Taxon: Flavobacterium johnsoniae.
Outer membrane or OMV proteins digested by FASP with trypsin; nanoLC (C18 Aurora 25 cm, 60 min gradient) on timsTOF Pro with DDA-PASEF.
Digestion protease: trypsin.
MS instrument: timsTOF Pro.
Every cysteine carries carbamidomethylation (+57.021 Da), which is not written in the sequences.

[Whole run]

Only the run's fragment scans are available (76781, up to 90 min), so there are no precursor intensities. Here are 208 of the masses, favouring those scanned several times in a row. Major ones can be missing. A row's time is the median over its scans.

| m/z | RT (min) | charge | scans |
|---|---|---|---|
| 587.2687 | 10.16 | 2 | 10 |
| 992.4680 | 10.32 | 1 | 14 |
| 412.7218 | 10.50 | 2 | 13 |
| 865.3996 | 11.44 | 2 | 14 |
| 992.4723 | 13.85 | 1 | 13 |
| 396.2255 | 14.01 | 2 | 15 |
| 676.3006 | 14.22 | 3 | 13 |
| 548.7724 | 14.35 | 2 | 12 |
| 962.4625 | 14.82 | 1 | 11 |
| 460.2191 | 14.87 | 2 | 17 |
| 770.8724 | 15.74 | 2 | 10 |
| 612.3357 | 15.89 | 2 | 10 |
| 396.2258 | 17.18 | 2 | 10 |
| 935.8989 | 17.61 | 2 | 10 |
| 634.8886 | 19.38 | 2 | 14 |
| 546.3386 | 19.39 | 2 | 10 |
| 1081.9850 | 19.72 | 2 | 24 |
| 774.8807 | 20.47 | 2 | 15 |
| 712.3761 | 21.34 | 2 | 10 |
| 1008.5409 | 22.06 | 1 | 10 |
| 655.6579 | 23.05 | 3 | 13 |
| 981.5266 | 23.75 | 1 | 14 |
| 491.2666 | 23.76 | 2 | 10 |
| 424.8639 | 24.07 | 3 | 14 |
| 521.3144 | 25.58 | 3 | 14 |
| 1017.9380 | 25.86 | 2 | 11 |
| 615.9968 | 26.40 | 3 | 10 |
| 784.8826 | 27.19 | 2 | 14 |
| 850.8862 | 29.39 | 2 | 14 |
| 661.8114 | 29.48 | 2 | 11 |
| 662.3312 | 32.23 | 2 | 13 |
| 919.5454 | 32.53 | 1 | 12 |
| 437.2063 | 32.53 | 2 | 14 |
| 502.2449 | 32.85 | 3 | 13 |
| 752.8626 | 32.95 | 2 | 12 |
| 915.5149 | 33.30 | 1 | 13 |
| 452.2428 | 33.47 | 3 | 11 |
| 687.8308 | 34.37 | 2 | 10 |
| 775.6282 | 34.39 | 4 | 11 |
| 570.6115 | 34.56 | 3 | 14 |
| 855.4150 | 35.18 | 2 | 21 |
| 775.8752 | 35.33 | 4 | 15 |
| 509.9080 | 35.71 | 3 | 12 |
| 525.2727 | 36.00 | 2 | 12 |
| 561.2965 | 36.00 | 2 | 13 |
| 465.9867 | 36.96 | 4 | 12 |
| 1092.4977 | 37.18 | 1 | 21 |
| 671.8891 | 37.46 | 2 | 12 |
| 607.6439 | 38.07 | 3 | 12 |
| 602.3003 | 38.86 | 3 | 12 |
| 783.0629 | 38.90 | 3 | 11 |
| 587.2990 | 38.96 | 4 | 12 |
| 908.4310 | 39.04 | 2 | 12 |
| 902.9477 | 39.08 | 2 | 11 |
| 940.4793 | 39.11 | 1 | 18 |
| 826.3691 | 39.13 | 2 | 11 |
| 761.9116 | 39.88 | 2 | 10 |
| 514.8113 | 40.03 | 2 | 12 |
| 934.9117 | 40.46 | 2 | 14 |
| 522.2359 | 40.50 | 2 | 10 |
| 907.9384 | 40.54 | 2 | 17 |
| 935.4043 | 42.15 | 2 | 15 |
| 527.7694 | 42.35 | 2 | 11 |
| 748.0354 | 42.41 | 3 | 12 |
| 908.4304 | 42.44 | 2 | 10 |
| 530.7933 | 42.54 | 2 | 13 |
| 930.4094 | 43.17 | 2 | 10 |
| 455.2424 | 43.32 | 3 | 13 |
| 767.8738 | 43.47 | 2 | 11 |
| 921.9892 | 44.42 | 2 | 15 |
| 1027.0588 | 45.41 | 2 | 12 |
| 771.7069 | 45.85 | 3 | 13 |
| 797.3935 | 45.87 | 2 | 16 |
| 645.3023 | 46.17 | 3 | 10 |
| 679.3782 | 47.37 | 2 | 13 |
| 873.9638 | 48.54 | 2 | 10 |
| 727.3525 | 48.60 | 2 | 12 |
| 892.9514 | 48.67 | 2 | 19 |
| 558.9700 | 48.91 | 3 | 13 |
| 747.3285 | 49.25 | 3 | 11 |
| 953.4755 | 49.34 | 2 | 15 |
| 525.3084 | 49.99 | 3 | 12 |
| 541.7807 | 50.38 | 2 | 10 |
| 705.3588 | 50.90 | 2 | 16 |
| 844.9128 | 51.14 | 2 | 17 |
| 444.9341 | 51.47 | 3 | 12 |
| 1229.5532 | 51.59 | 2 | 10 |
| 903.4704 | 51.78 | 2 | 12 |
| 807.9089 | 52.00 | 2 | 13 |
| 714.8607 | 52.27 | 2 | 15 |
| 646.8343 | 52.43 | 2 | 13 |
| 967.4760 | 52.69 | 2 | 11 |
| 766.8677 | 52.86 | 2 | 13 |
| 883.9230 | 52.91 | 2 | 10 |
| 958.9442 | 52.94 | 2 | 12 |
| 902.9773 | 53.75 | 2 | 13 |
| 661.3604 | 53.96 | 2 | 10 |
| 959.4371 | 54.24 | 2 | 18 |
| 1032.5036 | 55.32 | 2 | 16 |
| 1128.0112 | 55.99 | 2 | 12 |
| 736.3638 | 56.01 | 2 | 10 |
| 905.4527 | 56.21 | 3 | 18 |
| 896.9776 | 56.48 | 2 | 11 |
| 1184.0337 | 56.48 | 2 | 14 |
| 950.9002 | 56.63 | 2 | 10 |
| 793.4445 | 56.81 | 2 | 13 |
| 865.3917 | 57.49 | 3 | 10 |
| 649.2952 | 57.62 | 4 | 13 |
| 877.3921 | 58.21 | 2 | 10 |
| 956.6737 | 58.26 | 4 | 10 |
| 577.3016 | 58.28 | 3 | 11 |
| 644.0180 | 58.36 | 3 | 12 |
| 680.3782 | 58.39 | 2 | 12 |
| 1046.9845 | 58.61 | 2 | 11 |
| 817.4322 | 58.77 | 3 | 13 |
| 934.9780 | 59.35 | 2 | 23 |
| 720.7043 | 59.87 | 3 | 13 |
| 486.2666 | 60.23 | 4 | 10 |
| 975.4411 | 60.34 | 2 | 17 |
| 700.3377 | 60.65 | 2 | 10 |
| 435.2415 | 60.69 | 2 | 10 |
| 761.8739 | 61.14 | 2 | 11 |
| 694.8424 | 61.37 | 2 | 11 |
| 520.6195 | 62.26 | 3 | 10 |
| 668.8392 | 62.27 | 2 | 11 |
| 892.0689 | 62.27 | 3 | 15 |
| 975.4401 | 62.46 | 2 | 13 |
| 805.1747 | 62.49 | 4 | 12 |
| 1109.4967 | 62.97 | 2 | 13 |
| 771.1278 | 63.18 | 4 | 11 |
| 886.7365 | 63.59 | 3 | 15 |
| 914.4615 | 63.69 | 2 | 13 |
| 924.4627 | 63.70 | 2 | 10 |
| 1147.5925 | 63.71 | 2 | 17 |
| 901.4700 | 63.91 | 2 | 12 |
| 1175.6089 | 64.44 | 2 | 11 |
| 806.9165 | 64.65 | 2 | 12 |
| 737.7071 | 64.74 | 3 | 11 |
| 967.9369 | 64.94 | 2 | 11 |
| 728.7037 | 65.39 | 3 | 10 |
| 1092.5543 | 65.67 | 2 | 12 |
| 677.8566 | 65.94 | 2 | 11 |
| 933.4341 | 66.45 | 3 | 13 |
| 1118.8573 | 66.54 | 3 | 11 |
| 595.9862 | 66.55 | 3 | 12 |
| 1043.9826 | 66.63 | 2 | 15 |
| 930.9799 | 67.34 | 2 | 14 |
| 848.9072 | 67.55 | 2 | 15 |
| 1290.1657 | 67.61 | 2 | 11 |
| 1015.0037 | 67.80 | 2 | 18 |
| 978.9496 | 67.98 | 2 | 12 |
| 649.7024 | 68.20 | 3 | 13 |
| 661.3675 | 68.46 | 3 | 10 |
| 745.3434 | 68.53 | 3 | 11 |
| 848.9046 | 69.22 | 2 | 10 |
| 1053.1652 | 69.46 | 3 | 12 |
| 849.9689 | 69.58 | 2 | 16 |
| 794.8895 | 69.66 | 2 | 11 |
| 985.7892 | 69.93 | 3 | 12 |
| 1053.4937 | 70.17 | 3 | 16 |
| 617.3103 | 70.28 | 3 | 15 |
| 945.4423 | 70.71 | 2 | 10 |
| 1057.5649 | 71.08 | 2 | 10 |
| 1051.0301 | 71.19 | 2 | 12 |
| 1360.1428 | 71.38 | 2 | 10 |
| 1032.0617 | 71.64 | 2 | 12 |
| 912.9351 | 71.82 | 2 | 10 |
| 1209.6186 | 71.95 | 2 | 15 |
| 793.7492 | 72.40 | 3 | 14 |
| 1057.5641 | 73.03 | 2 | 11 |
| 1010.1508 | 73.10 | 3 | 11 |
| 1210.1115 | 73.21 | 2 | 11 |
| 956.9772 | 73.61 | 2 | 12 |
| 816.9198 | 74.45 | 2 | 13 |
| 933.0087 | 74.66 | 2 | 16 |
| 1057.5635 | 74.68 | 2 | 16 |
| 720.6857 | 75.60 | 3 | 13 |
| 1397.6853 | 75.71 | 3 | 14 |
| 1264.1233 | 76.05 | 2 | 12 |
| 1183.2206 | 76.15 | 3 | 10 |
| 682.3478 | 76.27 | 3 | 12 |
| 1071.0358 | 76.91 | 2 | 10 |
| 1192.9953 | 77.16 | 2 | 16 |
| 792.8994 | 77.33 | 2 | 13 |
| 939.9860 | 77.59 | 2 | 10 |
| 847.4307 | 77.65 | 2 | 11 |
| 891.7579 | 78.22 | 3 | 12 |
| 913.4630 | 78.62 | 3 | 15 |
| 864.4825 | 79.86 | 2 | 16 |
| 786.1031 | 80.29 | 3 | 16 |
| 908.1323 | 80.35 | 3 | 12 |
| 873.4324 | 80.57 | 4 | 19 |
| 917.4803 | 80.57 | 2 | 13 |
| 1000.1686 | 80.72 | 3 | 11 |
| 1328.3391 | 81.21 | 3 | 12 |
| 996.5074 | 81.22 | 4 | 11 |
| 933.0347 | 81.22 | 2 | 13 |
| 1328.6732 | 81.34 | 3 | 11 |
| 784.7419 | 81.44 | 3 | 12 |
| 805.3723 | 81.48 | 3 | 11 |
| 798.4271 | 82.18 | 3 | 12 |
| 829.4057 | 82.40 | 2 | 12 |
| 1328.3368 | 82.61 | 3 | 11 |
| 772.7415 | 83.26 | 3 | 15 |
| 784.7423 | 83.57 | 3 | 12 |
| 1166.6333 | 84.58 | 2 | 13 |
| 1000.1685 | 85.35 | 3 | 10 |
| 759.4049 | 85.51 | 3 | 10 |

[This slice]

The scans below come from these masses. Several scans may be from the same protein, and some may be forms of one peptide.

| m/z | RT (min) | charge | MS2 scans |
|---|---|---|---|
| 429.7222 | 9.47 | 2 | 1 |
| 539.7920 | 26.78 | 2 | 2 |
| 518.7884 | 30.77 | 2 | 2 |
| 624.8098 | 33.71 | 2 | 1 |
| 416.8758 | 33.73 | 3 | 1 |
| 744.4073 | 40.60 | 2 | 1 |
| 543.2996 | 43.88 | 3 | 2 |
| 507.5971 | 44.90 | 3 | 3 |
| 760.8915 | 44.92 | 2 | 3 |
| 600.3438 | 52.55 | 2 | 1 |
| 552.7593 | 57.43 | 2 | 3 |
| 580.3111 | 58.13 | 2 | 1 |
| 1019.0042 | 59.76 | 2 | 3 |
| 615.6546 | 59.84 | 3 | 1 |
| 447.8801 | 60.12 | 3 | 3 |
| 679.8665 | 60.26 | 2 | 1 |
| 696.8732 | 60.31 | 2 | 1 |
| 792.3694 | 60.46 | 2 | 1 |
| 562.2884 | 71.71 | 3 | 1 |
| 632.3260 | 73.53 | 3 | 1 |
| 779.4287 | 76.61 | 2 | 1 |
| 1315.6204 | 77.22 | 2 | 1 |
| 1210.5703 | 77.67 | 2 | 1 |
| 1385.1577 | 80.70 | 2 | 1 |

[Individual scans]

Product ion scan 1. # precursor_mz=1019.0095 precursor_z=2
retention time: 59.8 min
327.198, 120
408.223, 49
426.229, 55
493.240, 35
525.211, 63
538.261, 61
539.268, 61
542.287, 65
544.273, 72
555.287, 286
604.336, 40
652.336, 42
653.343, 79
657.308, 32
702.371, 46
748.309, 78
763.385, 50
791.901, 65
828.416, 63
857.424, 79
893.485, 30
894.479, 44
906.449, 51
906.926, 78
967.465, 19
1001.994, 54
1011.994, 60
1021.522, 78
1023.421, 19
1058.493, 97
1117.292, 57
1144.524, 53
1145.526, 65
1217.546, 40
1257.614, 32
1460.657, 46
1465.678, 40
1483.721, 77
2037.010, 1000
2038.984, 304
Ranked matches: {"NIVNNPQLSNDQGVSYFK": "fairly high"}
Source protein: Heme oxygenase (Fjoh_3937, A5FCX1)
Annotation: 327.198 b3, 538.261 b5-NH3, 544.273 y4, 555.287 b5, 652.336 b6, 763.385 b7-NH3, 828.416 y7, 893.485 b8, 1144.524 y10, 1145.526 y10 13C, 1257.614 y11, 1465.678 y13-NH3

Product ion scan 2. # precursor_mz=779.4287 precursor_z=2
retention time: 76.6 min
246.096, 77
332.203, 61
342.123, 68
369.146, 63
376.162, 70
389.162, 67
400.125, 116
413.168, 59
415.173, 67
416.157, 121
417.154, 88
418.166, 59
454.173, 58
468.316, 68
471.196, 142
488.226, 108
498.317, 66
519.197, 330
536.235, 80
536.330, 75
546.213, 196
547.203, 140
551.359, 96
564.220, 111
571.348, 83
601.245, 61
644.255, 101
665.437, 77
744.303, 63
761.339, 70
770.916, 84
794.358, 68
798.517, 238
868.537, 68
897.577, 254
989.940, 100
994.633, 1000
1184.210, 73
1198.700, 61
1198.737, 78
Ranked matches: {"GMGNGFPVGAILISPK": "fairly high"}
Source protein: Aminotransferase (Fjoh_3433, A5FEC5)
Annotation: 246.096 b3, 342.123 b4-H2O, 376.162 int. GNGF, 389.162 a5, 400.125 b5-NH3, 417.154 b5, 546.213 b6-H2O, 547.203 b6-NH3, 551.359 int. PVGAIL, 564.220 b6, 571.348 y11^2, 644.255 b7-NH3, 770.916 precursor-NH3^2, 798.517 y8, 897.577 y9, 994.633 y10, 1198.737 y12

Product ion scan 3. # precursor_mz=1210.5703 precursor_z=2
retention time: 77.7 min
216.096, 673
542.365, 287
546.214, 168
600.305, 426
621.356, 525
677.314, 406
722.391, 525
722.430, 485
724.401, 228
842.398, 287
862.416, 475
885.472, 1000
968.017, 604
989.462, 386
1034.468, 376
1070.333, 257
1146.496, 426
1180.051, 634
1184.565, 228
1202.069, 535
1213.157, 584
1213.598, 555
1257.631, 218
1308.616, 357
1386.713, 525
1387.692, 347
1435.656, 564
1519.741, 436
Ranked matches: {"TFDEALEDLEDGTVYTPTIYK": "fairly high"}
Source protein: Uncharacterized protein (SAMN05444388_104378, A0A1M5N236)
Annotation: 546.214 b5-H2O, 621.356 y5, 677.314 b6, 885.472 y7, 1034.468 b9, 1202.069 precursor-NH3^2, 1257.631 y11

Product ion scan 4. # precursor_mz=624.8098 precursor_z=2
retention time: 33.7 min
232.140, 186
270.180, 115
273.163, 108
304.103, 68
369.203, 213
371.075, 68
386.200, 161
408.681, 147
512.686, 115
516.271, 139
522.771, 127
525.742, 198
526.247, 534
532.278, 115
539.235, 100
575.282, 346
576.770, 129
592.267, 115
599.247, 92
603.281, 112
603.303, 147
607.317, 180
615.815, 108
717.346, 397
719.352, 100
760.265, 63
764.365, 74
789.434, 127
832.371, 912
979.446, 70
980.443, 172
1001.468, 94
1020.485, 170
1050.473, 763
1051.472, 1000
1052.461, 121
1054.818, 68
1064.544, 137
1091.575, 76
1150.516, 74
Ranked matches: {"VVAFDNSFHGR": "high"}
Source protein: Aminotransferase (Fjoh_3433, A5FEC5)
Annotation: 232.140 y2, 270.180 b3, 369.203 y3, 516.271 y4, 525.742 y9^2, 532.278 b5, 575.282 y10^2, 603.303 y5, 615.815 precursor-H2O^2, 717.346 y6, 832.371 y7, 979.446 y8, 1050.473 y9, 1051.472 y9 13C

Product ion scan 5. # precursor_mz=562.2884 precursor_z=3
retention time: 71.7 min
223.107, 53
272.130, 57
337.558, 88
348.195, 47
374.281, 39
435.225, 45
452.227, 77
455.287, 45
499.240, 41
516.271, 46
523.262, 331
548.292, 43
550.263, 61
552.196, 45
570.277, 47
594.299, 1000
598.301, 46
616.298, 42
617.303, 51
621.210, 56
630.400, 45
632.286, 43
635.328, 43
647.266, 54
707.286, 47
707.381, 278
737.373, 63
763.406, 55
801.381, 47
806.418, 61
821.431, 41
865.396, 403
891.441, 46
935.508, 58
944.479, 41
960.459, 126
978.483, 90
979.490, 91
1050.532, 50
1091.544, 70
Ranked matches: {"LLSYASDDLLAAYNR": "high"}
Source protein: RagB/SusD domain protein (Fjoh_4672, A5FAV5)
Annotation: 272.130 y2-NH3, 435.225 int. LSYA, 452.227 y3, 523.262 y4, 594.299 y5, 635.328 b6, 707.381 y6, 865.396 b8, 935.508 y8, 960.459 b9-H2O, 978.483 b9, 979.490 b9 13C, 1050.532 y9, 1091.544 b10

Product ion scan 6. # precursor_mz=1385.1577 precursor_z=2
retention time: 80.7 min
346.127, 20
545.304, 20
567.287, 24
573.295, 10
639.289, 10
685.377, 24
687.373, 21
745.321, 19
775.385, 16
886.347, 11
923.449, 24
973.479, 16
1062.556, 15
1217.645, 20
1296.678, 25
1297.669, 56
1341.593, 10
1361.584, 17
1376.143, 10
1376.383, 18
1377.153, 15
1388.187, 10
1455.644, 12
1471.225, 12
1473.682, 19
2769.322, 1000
Ranked matches: {"TDELILDGDGDSEIPLYQDIYAWK": "low"}
Source protein: RagB/SusD domain protein (Fjoh_4672, A5FAV5), if the peptide is right
Annotation: 346.127 b3, 567.287 y4, 685.377 b6, 923.449 y7, 1296.678 y10, 1376.143 precursor-H2O^2, 1455.644 b14-H2O, 1473.682 b14, 2769.322 precursor

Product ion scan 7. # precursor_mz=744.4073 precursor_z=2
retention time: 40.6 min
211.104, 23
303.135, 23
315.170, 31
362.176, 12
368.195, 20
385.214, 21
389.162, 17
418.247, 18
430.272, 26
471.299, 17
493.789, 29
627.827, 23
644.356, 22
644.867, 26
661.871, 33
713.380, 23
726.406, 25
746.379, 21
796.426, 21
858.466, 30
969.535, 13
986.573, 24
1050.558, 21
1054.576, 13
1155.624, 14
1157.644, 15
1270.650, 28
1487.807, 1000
Ranked matches: {"AETSLKLNNLADAK": "fairly high", "AETSLKLNNIADAK": "very low"}
I/L variants: identical fragment masses.
Source protein: RagB/SusD domain protein (Fjoh_4672, A5FAV5)
Annotation, taking the likeliest candidate: 315.170 y3-H2O, 389.162 b4, 493.789 y9^2, 644.356 y12^2, 726.406 b7-NH3, 858.466 y8, 969.535 y9-NH3, 986.573 y9, 1155.624 b11, 1270.650 b12

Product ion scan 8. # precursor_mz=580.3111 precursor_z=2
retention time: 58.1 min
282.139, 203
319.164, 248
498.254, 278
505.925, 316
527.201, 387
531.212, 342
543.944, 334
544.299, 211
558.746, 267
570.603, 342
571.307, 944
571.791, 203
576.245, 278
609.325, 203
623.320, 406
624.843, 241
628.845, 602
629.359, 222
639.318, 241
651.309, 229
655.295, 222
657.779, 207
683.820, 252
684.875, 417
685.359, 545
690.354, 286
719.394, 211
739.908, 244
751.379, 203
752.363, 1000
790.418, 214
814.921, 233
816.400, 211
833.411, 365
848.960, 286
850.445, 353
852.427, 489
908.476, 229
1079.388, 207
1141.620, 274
Ranked matches: no peptide assigned

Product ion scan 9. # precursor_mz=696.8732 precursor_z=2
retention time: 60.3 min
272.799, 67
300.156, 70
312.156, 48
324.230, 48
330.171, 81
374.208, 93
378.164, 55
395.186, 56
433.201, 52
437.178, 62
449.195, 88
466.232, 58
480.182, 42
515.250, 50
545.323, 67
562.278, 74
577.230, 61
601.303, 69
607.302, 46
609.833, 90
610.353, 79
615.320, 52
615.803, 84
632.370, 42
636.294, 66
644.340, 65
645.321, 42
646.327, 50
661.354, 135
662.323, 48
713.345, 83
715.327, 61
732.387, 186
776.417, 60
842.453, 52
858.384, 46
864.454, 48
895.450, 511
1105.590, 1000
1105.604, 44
Ranked matches: {"SSLPIYAVDVNSK": "high"}
Source protein: N-(5'-phosphoribosyl)anthranilate isomerase (trpF, A5FA72)
Annotation: 330.171 y3-H2O, 374.208 int. PIY, 562.278 y5, 609.833 y11^2, 644.340 y12-H2O^2, 661.354 b6, 732.387 b7, 895.450 y8, 1105.590 y10

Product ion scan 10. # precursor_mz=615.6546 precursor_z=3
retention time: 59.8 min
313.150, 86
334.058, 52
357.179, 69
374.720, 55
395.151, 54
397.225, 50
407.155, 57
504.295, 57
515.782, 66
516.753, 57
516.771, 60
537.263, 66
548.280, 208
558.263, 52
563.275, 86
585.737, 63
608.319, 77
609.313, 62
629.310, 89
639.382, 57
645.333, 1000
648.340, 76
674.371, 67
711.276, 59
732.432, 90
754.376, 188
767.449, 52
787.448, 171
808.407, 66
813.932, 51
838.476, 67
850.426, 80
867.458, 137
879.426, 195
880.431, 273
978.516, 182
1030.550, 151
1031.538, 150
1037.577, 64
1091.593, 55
Ranked matches: {"AEQPTNLLVAYPNSTAR": "fairly high"}
Source protein: RagB/SusD domain protein (Fjoh_2893, A5FFU9)
Annotation: 313.150 int. PTN, 548.280 y5, 645.333 y6, 754.376 b7, 808.407 y7, 813.932 y15-H2O^2, 850.426 b8-NH3, 867.458 b8, 879.426 y8, 978.516 y9, 1037.577 b10, 1091.593 y10

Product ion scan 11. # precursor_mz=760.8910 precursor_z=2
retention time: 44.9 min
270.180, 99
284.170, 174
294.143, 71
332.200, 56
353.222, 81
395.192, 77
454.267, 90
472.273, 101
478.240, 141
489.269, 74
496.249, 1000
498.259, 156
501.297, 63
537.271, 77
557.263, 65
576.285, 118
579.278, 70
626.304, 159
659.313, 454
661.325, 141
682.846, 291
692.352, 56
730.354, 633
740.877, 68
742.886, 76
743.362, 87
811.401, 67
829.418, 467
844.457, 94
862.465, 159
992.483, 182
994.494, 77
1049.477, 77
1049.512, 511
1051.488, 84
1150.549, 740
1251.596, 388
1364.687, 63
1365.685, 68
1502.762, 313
Ranked matches: {"GVLTTGYVAYPDHK": "high"}
Source protein: RagB/SusD domain protein (Fjoh_4672, A5FAV5)
Annotation: 270.180 b3, 284.170 y2, 353.222 b4-H2O, 454.267 b5-H2O, 472.273 b5, 478.240 y4-H2O, 496.249 y4, 626.304 y11^2, 659.313 y5, 682.846 y12^2, 692.352 b7, 730.354 y6, 811.401 y7-H2O, 829.418 y7, 844.457 b9-H2O, 862.465 b9, 992.483 y8, 1049.512 y9, 1150.549 y10, 1251.596 y11, 1364.687 y12, 1365.685 y12 13C

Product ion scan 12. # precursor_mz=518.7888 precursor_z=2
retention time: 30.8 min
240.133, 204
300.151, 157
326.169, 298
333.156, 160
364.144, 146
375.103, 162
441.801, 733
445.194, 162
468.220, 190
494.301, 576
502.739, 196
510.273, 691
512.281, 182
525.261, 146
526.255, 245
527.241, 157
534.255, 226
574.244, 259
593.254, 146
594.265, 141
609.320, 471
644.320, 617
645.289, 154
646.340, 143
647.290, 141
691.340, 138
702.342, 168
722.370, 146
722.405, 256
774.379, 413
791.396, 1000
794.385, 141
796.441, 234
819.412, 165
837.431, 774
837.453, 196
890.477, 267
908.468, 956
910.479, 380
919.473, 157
Ranked matches: {"KADIDTFVK": "high"}
Source protein: Aminotransferase (Fjoh_3433, A5FEC5)
Annotation: 445.194 int. DIDT, 494.301 y4, 510.273 precursor-NH3^2, 525.261 b5-H2O, 526.255 b5-NH3, 609.320 y5, 644.320 b6, 722.405 y6, 791.396 b7, 819.412 y7-H2O, 837.431 y7, 908.468 y8

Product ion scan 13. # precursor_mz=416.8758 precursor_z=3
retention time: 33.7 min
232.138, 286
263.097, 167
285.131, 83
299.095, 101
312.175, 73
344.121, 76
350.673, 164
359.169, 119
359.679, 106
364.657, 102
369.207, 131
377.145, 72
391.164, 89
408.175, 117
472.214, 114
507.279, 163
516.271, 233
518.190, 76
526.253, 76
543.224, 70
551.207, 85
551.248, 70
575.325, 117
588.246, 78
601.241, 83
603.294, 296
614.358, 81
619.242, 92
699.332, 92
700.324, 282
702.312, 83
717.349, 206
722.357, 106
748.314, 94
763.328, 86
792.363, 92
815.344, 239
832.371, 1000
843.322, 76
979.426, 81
Same neutral mass as scan 4, at another charge and at about the same time. Recurring here: scan 4's y2, y4, y5, y6, y7 and y8.
Ranked matches: {"VVAFDNSFHGR": "high"}
Source protein: Aminotransferase (Fjoh_3433, A5FEC5)
Annotation: 232.138 y2, 285.131 int. FH, 359.169 y6^2, 408.175 y7-NH3^2, 516.271 y4, 603.294 y5, 699.332 y6-H2O, 700.324 y6-NH3, 717.349 y6, 815.344 y7-NH3, 832.371 y7, 979.426 y8

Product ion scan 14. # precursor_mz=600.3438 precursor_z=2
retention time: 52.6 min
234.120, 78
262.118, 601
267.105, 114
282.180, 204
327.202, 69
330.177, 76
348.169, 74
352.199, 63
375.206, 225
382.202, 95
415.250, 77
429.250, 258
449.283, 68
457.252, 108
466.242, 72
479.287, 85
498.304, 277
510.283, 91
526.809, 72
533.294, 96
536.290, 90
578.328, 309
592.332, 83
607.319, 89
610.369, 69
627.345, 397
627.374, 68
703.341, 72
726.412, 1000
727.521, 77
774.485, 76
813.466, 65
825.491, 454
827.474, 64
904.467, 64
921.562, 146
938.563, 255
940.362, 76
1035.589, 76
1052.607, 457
Ranked matches: {"FNLVVEHITK": "high"}
Source protein: RagB/SusD domain protein (Fjoh_2893, A5FFU9)
Annotation: 234.120 a2, 262.118 b2, 327.202 int. NLV, 352.199 int. HIT, 375.206 b3, 498.304 y4, 526.809 y9^2, 627.345 y5, 726.412 y6, 825.491 y7, 938.563 y8, 1035.589 y9-NH3, 1052.607 y9

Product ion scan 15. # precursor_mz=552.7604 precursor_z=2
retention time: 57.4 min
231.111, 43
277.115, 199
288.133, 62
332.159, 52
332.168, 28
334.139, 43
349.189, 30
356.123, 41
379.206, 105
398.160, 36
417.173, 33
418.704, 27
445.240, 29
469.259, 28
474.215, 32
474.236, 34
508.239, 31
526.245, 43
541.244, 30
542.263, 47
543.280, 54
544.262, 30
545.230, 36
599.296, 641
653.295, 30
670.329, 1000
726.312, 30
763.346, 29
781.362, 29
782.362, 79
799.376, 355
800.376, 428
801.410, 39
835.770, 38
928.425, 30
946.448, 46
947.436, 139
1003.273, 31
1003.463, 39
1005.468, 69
Ranked matches: no confident match

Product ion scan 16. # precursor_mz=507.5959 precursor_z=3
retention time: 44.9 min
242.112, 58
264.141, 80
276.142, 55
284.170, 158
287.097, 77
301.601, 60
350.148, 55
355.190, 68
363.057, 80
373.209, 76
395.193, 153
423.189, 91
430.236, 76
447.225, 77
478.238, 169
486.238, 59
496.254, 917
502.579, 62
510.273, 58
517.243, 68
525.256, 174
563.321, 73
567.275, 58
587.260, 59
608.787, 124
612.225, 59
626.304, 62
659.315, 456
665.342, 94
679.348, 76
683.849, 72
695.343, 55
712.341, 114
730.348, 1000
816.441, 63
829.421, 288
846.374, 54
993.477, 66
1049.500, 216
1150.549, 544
The same neutral mass as scan 11, in a different charge state and at about the same time. The peaks in common include that scan's y2, y4, y5, y6, y7, y9, y10 and y11^2.
Ranked matches: {"GVLTTGYVAYPDHK": "high"}
Source protein: RagB/SusD domain protein (Fjoh_4672, A5FAV5)
Annotation: 284.170 y2, 350.148 int. PDH, 373.209 int. LTTG, 423.189 int. TTGY, 478.238 y4-H2O, 496.254 y4, 525.256 y9^2, 567.275 y10-NH3^2, 626.304 y11^2, 659.315 y5, 712.341 y6-H2O, 730.348 y6, 829.421 y7, 1049.500 y9, 1150.549 y10

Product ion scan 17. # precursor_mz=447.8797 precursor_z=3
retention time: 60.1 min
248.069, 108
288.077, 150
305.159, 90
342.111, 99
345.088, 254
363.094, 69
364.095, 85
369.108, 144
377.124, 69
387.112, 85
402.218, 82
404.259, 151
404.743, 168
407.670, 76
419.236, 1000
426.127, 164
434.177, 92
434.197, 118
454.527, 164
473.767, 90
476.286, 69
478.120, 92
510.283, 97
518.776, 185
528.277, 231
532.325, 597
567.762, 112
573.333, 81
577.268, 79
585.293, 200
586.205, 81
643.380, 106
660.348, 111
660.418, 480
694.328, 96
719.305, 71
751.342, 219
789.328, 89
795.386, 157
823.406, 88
Ranked matches: {"GDDCSFKLPFR": "high"}
Source protein: Predicted collagenase (Porphyromonas type) MEROPS family U32 (Fjoh_0903, A5FLH8)
Annotation: 248.069 int. CS, 288.077 b3, 305.159 y2-NH3, 345.088 int. DCS-H2O, 363.094 int. DCS, 402.218 y3-NH3, 419.236 y3, 476.286 int. SFKL, 478.120 int. DDCS, 518.776 y8-H2O^2, 532.325 y4, 585.293 y9^2, 643.380 y5-NH3, 660.418 y5

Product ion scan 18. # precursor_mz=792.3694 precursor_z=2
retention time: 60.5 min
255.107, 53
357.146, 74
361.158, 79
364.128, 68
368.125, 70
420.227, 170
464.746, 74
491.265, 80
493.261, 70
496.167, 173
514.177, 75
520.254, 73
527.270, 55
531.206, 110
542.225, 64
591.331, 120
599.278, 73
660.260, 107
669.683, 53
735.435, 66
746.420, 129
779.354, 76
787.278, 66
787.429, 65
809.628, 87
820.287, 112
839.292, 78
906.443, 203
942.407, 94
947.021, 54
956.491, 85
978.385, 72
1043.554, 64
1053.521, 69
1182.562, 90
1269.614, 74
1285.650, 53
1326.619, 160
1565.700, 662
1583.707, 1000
Ranked matches: {"QEGSEFCGVVAWSK": "fairly high"}
Source protein: Uncharacterized protein (SAMN05444388_104378, A0A1M5N236)
Annotation: 420.227 y3, 491.265 y4, 514.177 b5-NH3, 527.270 y9^2, 531.206 b5, 660.260 b6-H2O, 746.420 y7, 820.287 b7-H2O, 906.443 y8, 1053.521 y9, 1182.562 y10, 1269.614 y11, 1326.619 y12

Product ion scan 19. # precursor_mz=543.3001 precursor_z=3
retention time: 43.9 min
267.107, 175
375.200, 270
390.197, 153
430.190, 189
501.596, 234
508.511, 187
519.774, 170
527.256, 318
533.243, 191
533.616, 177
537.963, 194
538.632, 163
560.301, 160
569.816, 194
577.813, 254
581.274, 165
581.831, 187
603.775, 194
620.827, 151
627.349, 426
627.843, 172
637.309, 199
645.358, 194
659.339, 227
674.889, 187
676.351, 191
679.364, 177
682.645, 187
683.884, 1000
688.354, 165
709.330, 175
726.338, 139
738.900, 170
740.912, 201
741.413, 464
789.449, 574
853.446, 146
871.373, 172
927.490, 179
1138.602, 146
Ranked matches: {"FNLVVEHITKENGK": "fairly high"}
Source protein: RagB/SusD domain protein (Fjoh_2893, A5FFU9)
Annotation: 267.107 int. EH, 375.200 b3, 430.190 y4-NH3, 519.774 y9-NH3^2, 577.813 y10^2, 627.349 y11^2, 659.339 y6-NH3, 674.889 y12-H2O^2, 683.884 y12^2, 740.912 y13^2, 789.449 y7

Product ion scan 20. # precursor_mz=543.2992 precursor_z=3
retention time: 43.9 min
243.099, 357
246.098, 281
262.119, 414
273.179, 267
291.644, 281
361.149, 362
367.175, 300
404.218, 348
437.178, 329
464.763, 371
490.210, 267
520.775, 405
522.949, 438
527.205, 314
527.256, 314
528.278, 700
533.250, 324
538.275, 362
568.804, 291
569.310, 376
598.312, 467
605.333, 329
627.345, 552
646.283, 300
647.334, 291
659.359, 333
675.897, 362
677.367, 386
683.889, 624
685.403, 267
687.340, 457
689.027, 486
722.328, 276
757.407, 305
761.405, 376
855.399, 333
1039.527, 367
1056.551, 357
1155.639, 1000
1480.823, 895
Ranked matches: {"FNLVVEHITKENGK": "fairly high"}
Source protein: RagB/SusD domain protein (Fjoh_2893, A5FFU9)
Annotation: 262.119 b2, 528.278 y9^2, 568.804 y10-H2O^2, 569.310 y10-H2O^2 13C, 627.345 y11^2, 683.889 y12^2, 1480.823 y13

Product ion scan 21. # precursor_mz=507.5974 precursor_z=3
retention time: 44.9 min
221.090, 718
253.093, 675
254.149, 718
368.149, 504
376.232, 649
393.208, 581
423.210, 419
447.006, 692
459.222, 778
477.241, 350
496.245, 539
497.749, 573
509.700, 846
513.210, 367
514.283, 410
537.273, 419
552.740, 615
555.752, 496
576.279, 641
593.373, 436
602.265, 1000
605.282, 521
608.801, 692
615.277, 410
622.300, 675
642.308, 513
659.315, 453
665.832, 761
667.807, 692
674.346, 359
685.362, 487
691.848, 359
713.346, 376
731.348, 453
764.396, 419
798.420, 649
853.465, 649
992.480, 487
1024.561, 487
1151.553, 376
Same neutral mass as scan 11, at another charge and at about the same time. The peaks in common include that scan's y4, y5 and y8.
Ranked matches: {"GVLTTGYVAYPDHK": "low"}
Source protein: RagB/SusD domain protein (Fjoh_4672, A5FAV5), if the peptide is right
Annotation: 496.245 y4, 659.315 y5, 674.346 b7-H2O, 992.480 y8

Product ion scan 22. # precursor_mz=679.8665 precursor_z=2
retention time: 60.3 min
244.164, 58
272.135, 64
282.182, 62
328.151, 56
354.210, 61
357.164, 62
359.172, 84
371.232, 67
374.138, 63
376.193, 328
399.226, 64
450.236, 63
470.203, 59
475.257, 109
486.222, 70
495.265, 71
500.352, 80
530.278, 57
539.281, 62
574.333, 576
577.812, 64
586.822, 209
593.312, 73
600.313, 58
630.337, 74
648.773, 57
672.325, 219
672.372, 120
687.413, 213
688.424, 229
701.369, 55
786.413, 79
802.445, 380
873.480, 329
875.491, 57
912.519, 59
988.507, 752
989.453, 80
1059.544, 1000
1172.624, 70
Ranked matches: {"VSIADADIVVSGGR": "high"}
Source protein: Electron transfer flavoprotein, alpha subunit (Fjoh_1473, A5FJW0)
Annotation: 272.135 y3-NH3, 282.182 b3-H2O, 359.172 y4-NH3, 371.232 b4, 376.193 y4, 399.226 int. ADIV, 475.257 y5, 530.278 y11^2, 539.281 b6-H2O, 574.333 y6, 577.812 y12-H2O^2, 586.822 y12^2, 630.337 y13^2, 672.325 b7, 687.413 y7, 802.445 y8, 873.480 y9, 988.507 y10, 1059.544 y11, 1172.624 y12

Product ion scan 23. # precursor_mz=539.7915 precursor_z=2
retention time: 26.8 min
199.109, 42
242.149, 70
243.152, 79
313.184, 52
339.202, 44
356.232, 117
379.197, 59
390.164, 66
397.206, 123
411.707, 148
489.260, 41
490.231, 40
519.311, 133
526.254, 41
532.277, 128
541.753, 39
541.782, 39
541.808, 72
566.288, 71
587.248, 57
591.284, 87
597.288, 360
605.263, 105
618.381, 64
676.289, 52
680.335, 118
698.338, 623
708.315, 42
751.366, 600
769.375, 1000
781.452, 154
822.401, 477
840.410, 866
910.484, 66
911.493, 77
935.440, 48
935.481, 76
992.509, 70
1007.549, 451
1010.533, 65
Ranked matches: {"APEYVATVTK": "fairly high"}
Source protein: Predicted collagenase (Porphyromonas type) MEROPS family U32 (Fjoh_0903, A5FLH8)
Annotation: 519.311 y5, 618.381 y6, 781.452 y7, 910.484 y8, 911.493 y8 13C, 1007.549 y9

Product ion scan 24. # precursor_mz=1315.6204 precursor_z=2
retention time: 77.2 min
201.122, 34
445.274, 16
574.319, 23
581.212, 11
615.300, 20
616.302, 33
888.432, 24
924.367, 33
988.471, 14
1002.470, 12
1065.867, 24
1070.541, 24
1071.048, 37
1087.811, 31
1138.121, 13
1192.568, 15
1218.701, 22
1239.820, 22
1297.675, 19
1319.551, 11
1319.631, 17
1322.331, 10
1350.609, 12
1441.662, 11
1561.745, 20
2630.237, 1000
Ranked matches: {"LSGLEDYELFLCSSGAEANENALK": "fairly high"}
Source protein: Aminotransferase (Fjoh_3433, A5FEC5)
Annotation: 201.122 b2, 445.274 y4, 574.319 y5, 615.300 b6, 888.432 y8, 1002.470 b9-H2O, 1350.609 y13, 2630.237 precursor

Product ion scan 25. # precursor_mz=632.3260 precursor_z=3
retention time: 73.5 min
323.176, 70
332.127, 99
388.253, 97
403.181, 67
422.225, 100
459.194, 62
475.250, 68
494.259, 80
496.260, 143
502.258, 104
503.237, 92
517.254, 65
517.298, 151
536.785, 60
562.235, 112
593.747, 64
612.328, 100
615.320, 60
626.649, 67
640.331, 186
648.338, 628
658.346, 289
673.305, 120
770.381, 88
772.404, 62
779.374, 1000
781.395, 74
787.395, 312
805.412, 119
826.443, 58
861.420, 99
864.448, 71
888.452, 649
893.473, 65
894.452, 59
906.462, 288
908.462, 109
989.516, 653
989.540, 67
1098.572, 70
Ranked matches: {"EGEKLTFTPIMMEAVAK": "high"}
Source protein: Dihydrolipoamide acetyltransferase component of pyruvate dehydrogenase complex (Fjoh_4988, A5F9X8)
Annotation: 332.127 int. MEA, 388.253 y4, 502.258 b9^2, 517.298 y5, 536.785 y10-H2O^2, 615.320 b11-H2O^2, 626.649 precursor-NH3^3, 640.331 b6-H2O, 648.338 y6, 658.346 b6, 673.305 int. PIMMEA, 779.374 y7, 787.395 b7-H2O, 805.412 b7, 888.452 b8-H2O, 906.462 b8, 989.516 y9, 1098.572 b10-H2O

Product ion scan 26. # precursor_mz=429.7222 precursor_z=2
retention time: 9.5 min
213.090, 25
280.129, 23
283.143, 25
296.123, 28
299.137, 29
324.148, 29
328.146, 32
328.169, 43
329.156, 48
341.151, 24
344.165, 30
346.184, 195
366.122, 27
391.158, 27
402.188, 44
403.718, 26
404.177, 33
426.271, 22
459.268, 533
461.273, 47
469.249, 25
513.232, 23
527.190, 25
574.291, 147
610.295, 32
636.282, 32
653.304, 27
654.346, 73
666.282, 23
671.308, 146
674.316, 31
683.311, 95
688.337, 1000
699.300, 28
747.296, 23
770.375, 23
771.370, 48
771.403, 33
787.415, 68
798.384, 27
Ranked matches: {"AVNDLGNR": "fairly high"}
Source protein: Dihydrolipoamide acetyltransferase component of pyruvate dehydrogenase complex (Fjoh_4988, A5F9X8)
Annotation: 329.156 y3-NH3, 346.184 y3, 459.268 y4, 574.291 y5, 671.308 y6-NH3, 688.337 y6, 770.375 y7-NH3

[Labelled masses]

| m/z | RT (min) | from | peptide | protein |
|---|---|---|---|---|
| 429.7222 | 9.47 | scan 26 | AVNDLGNR | Dihydrolipoamide acetyltransferase component of pyruvate dehydrogenase complex (A5F9X8) |
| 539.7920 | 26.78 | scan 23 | APEYVATVTK | Predicted collagenase (Porphyromonas type) MEROPS family U32 (A5FLH8) |
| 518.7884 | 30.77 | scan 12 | KADIDTFVK | Aminotransferase (A5FEC5) |
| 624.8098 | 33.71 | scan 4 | VVAFDNSFHGR | Aminotransferase (A5FEC5) |
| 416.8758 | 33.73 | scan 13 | VVAFDNSFHGR | Aminotransferase (A5FEC5) |
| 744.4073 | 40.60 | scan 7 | AETSLKLNNLADAK | RagB/SusD domain protein (A5FAV5) |
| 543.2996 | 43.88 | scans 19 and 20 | FNLVVEHITKENGK | RagB/SusD domain protein (A5FFU9) |
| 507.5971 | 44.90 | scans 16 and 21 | GVLTTGYVAYPDHK | RagB/SusD domain protein (A5FAV5) |
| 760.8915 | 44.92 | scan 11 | GVLTTGYVAYPDHK | RagB/SusD domain protein (A5FAV5) |
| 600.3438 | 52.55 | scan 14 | FNLVVEHITK | RagB/SusD domain protein (A5FFU9) |
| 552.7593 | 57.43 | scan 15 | not assigned | - |
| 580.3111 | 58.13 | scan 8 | not assigned | - |
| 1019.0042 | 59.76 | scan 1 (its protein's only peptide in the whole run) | NIVNNPQLSNDQGVSYFK | Heme oxygenase (A5FCX1) (rests on one peptide) |
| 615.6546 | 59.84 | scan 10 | AEQPTNLLVAYPNSTAR | RagB/SusD domain protein (A5FFU9) |
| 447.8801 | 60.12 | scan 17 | GDDCSFKLPFR | Predicted collagenase (Porphyromonas type) MEROPS family U32 (A5FLH8) |
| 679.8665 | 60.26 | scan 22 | VSIADADIVVSGGR | Electron transfer flavoprotein, alpha subunit (A5FJW0) |
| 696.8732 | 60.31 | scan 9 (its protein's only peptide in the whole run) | SSLPIYAVDVNSK | trpF (rests on one peptide) |
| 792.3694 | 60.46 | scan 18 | QEGSEFCGVVAWSK | Uncharacterized protein (A0A1M5N236) |
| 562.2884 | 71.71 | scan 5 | LLSYASDDLLAAYNR | RagB/SusD domain protein (A5FAV5) |
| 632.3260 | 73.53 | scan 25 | EGEKLTFTPIMMEAVAK | Dihydrolipoamide acetyltransferase component of pyruvate dehydrogenase complex (A5F9X8) |
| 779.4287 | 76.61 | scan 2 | GMGNGFPVGAILISPK | Aminotransferase (A5FEC5) |
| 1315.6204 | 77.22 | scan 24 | LSGLEDYELFLCSSGAEANENALK | Aminotransferase (A5FEC5) |
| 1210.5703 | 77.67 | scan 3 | TFDEALEDLEDGTVYTPTIYK | Uncharacterized protein (A0A1M5N236) |
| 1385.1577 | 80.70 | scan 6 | TDELILDGDGDSEIPLYQDIYAWK (uncertain) | RagB/SusD domain protein (A5FAV5), if the peptide is right |

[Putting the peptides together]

- Scans 2, 4, 12, 13 and 24: 4 peptides of Aminotransferase (Fjoh_3433, A5FEC5). These scans cover residues 82-105, 116-126, 238-253 and 360-368 of its 379 residues.
- Scans 3 and 18: 2 peptides of Uncharacterized protein (SAMN05444388_104378, A0A1M5N236). These scans cover residues 129-149 and 165-178 of its 211 residues.
- Scans 5, 7, 11 and 16: 3 peptides of RagB/SusD domain protein (Fjoh_4672, A5FAV5). These scans cover residues 42-55, 278-292 and 333-346 of its 440 residues. Scans 6 and 21 may belong here too.
- Scans 10, 14, 19 and 20: 3 peptides of RagB/SusD domain protein (Fjoh_2893, A5FFU9). These scans cover residues 264-280 and 447-460 of its 492 residues.
- Scans 17 and 23: 2 peptides of Predicted collagenase (Porphyromonas type) MEROPS family U32 (Fjoh_0903, A5FLH8). These scans cover residues 261-270 and 390-400 of its 413 residues.
- Scans 25 and 26: 2 peptides of Dihydrolipoamide acetyltransferase component of pyruvate dehydrogenase complex (Fjoh_4988, A5F9X8). These scans cover residues 270-286 and 341-348 of its 451 residues.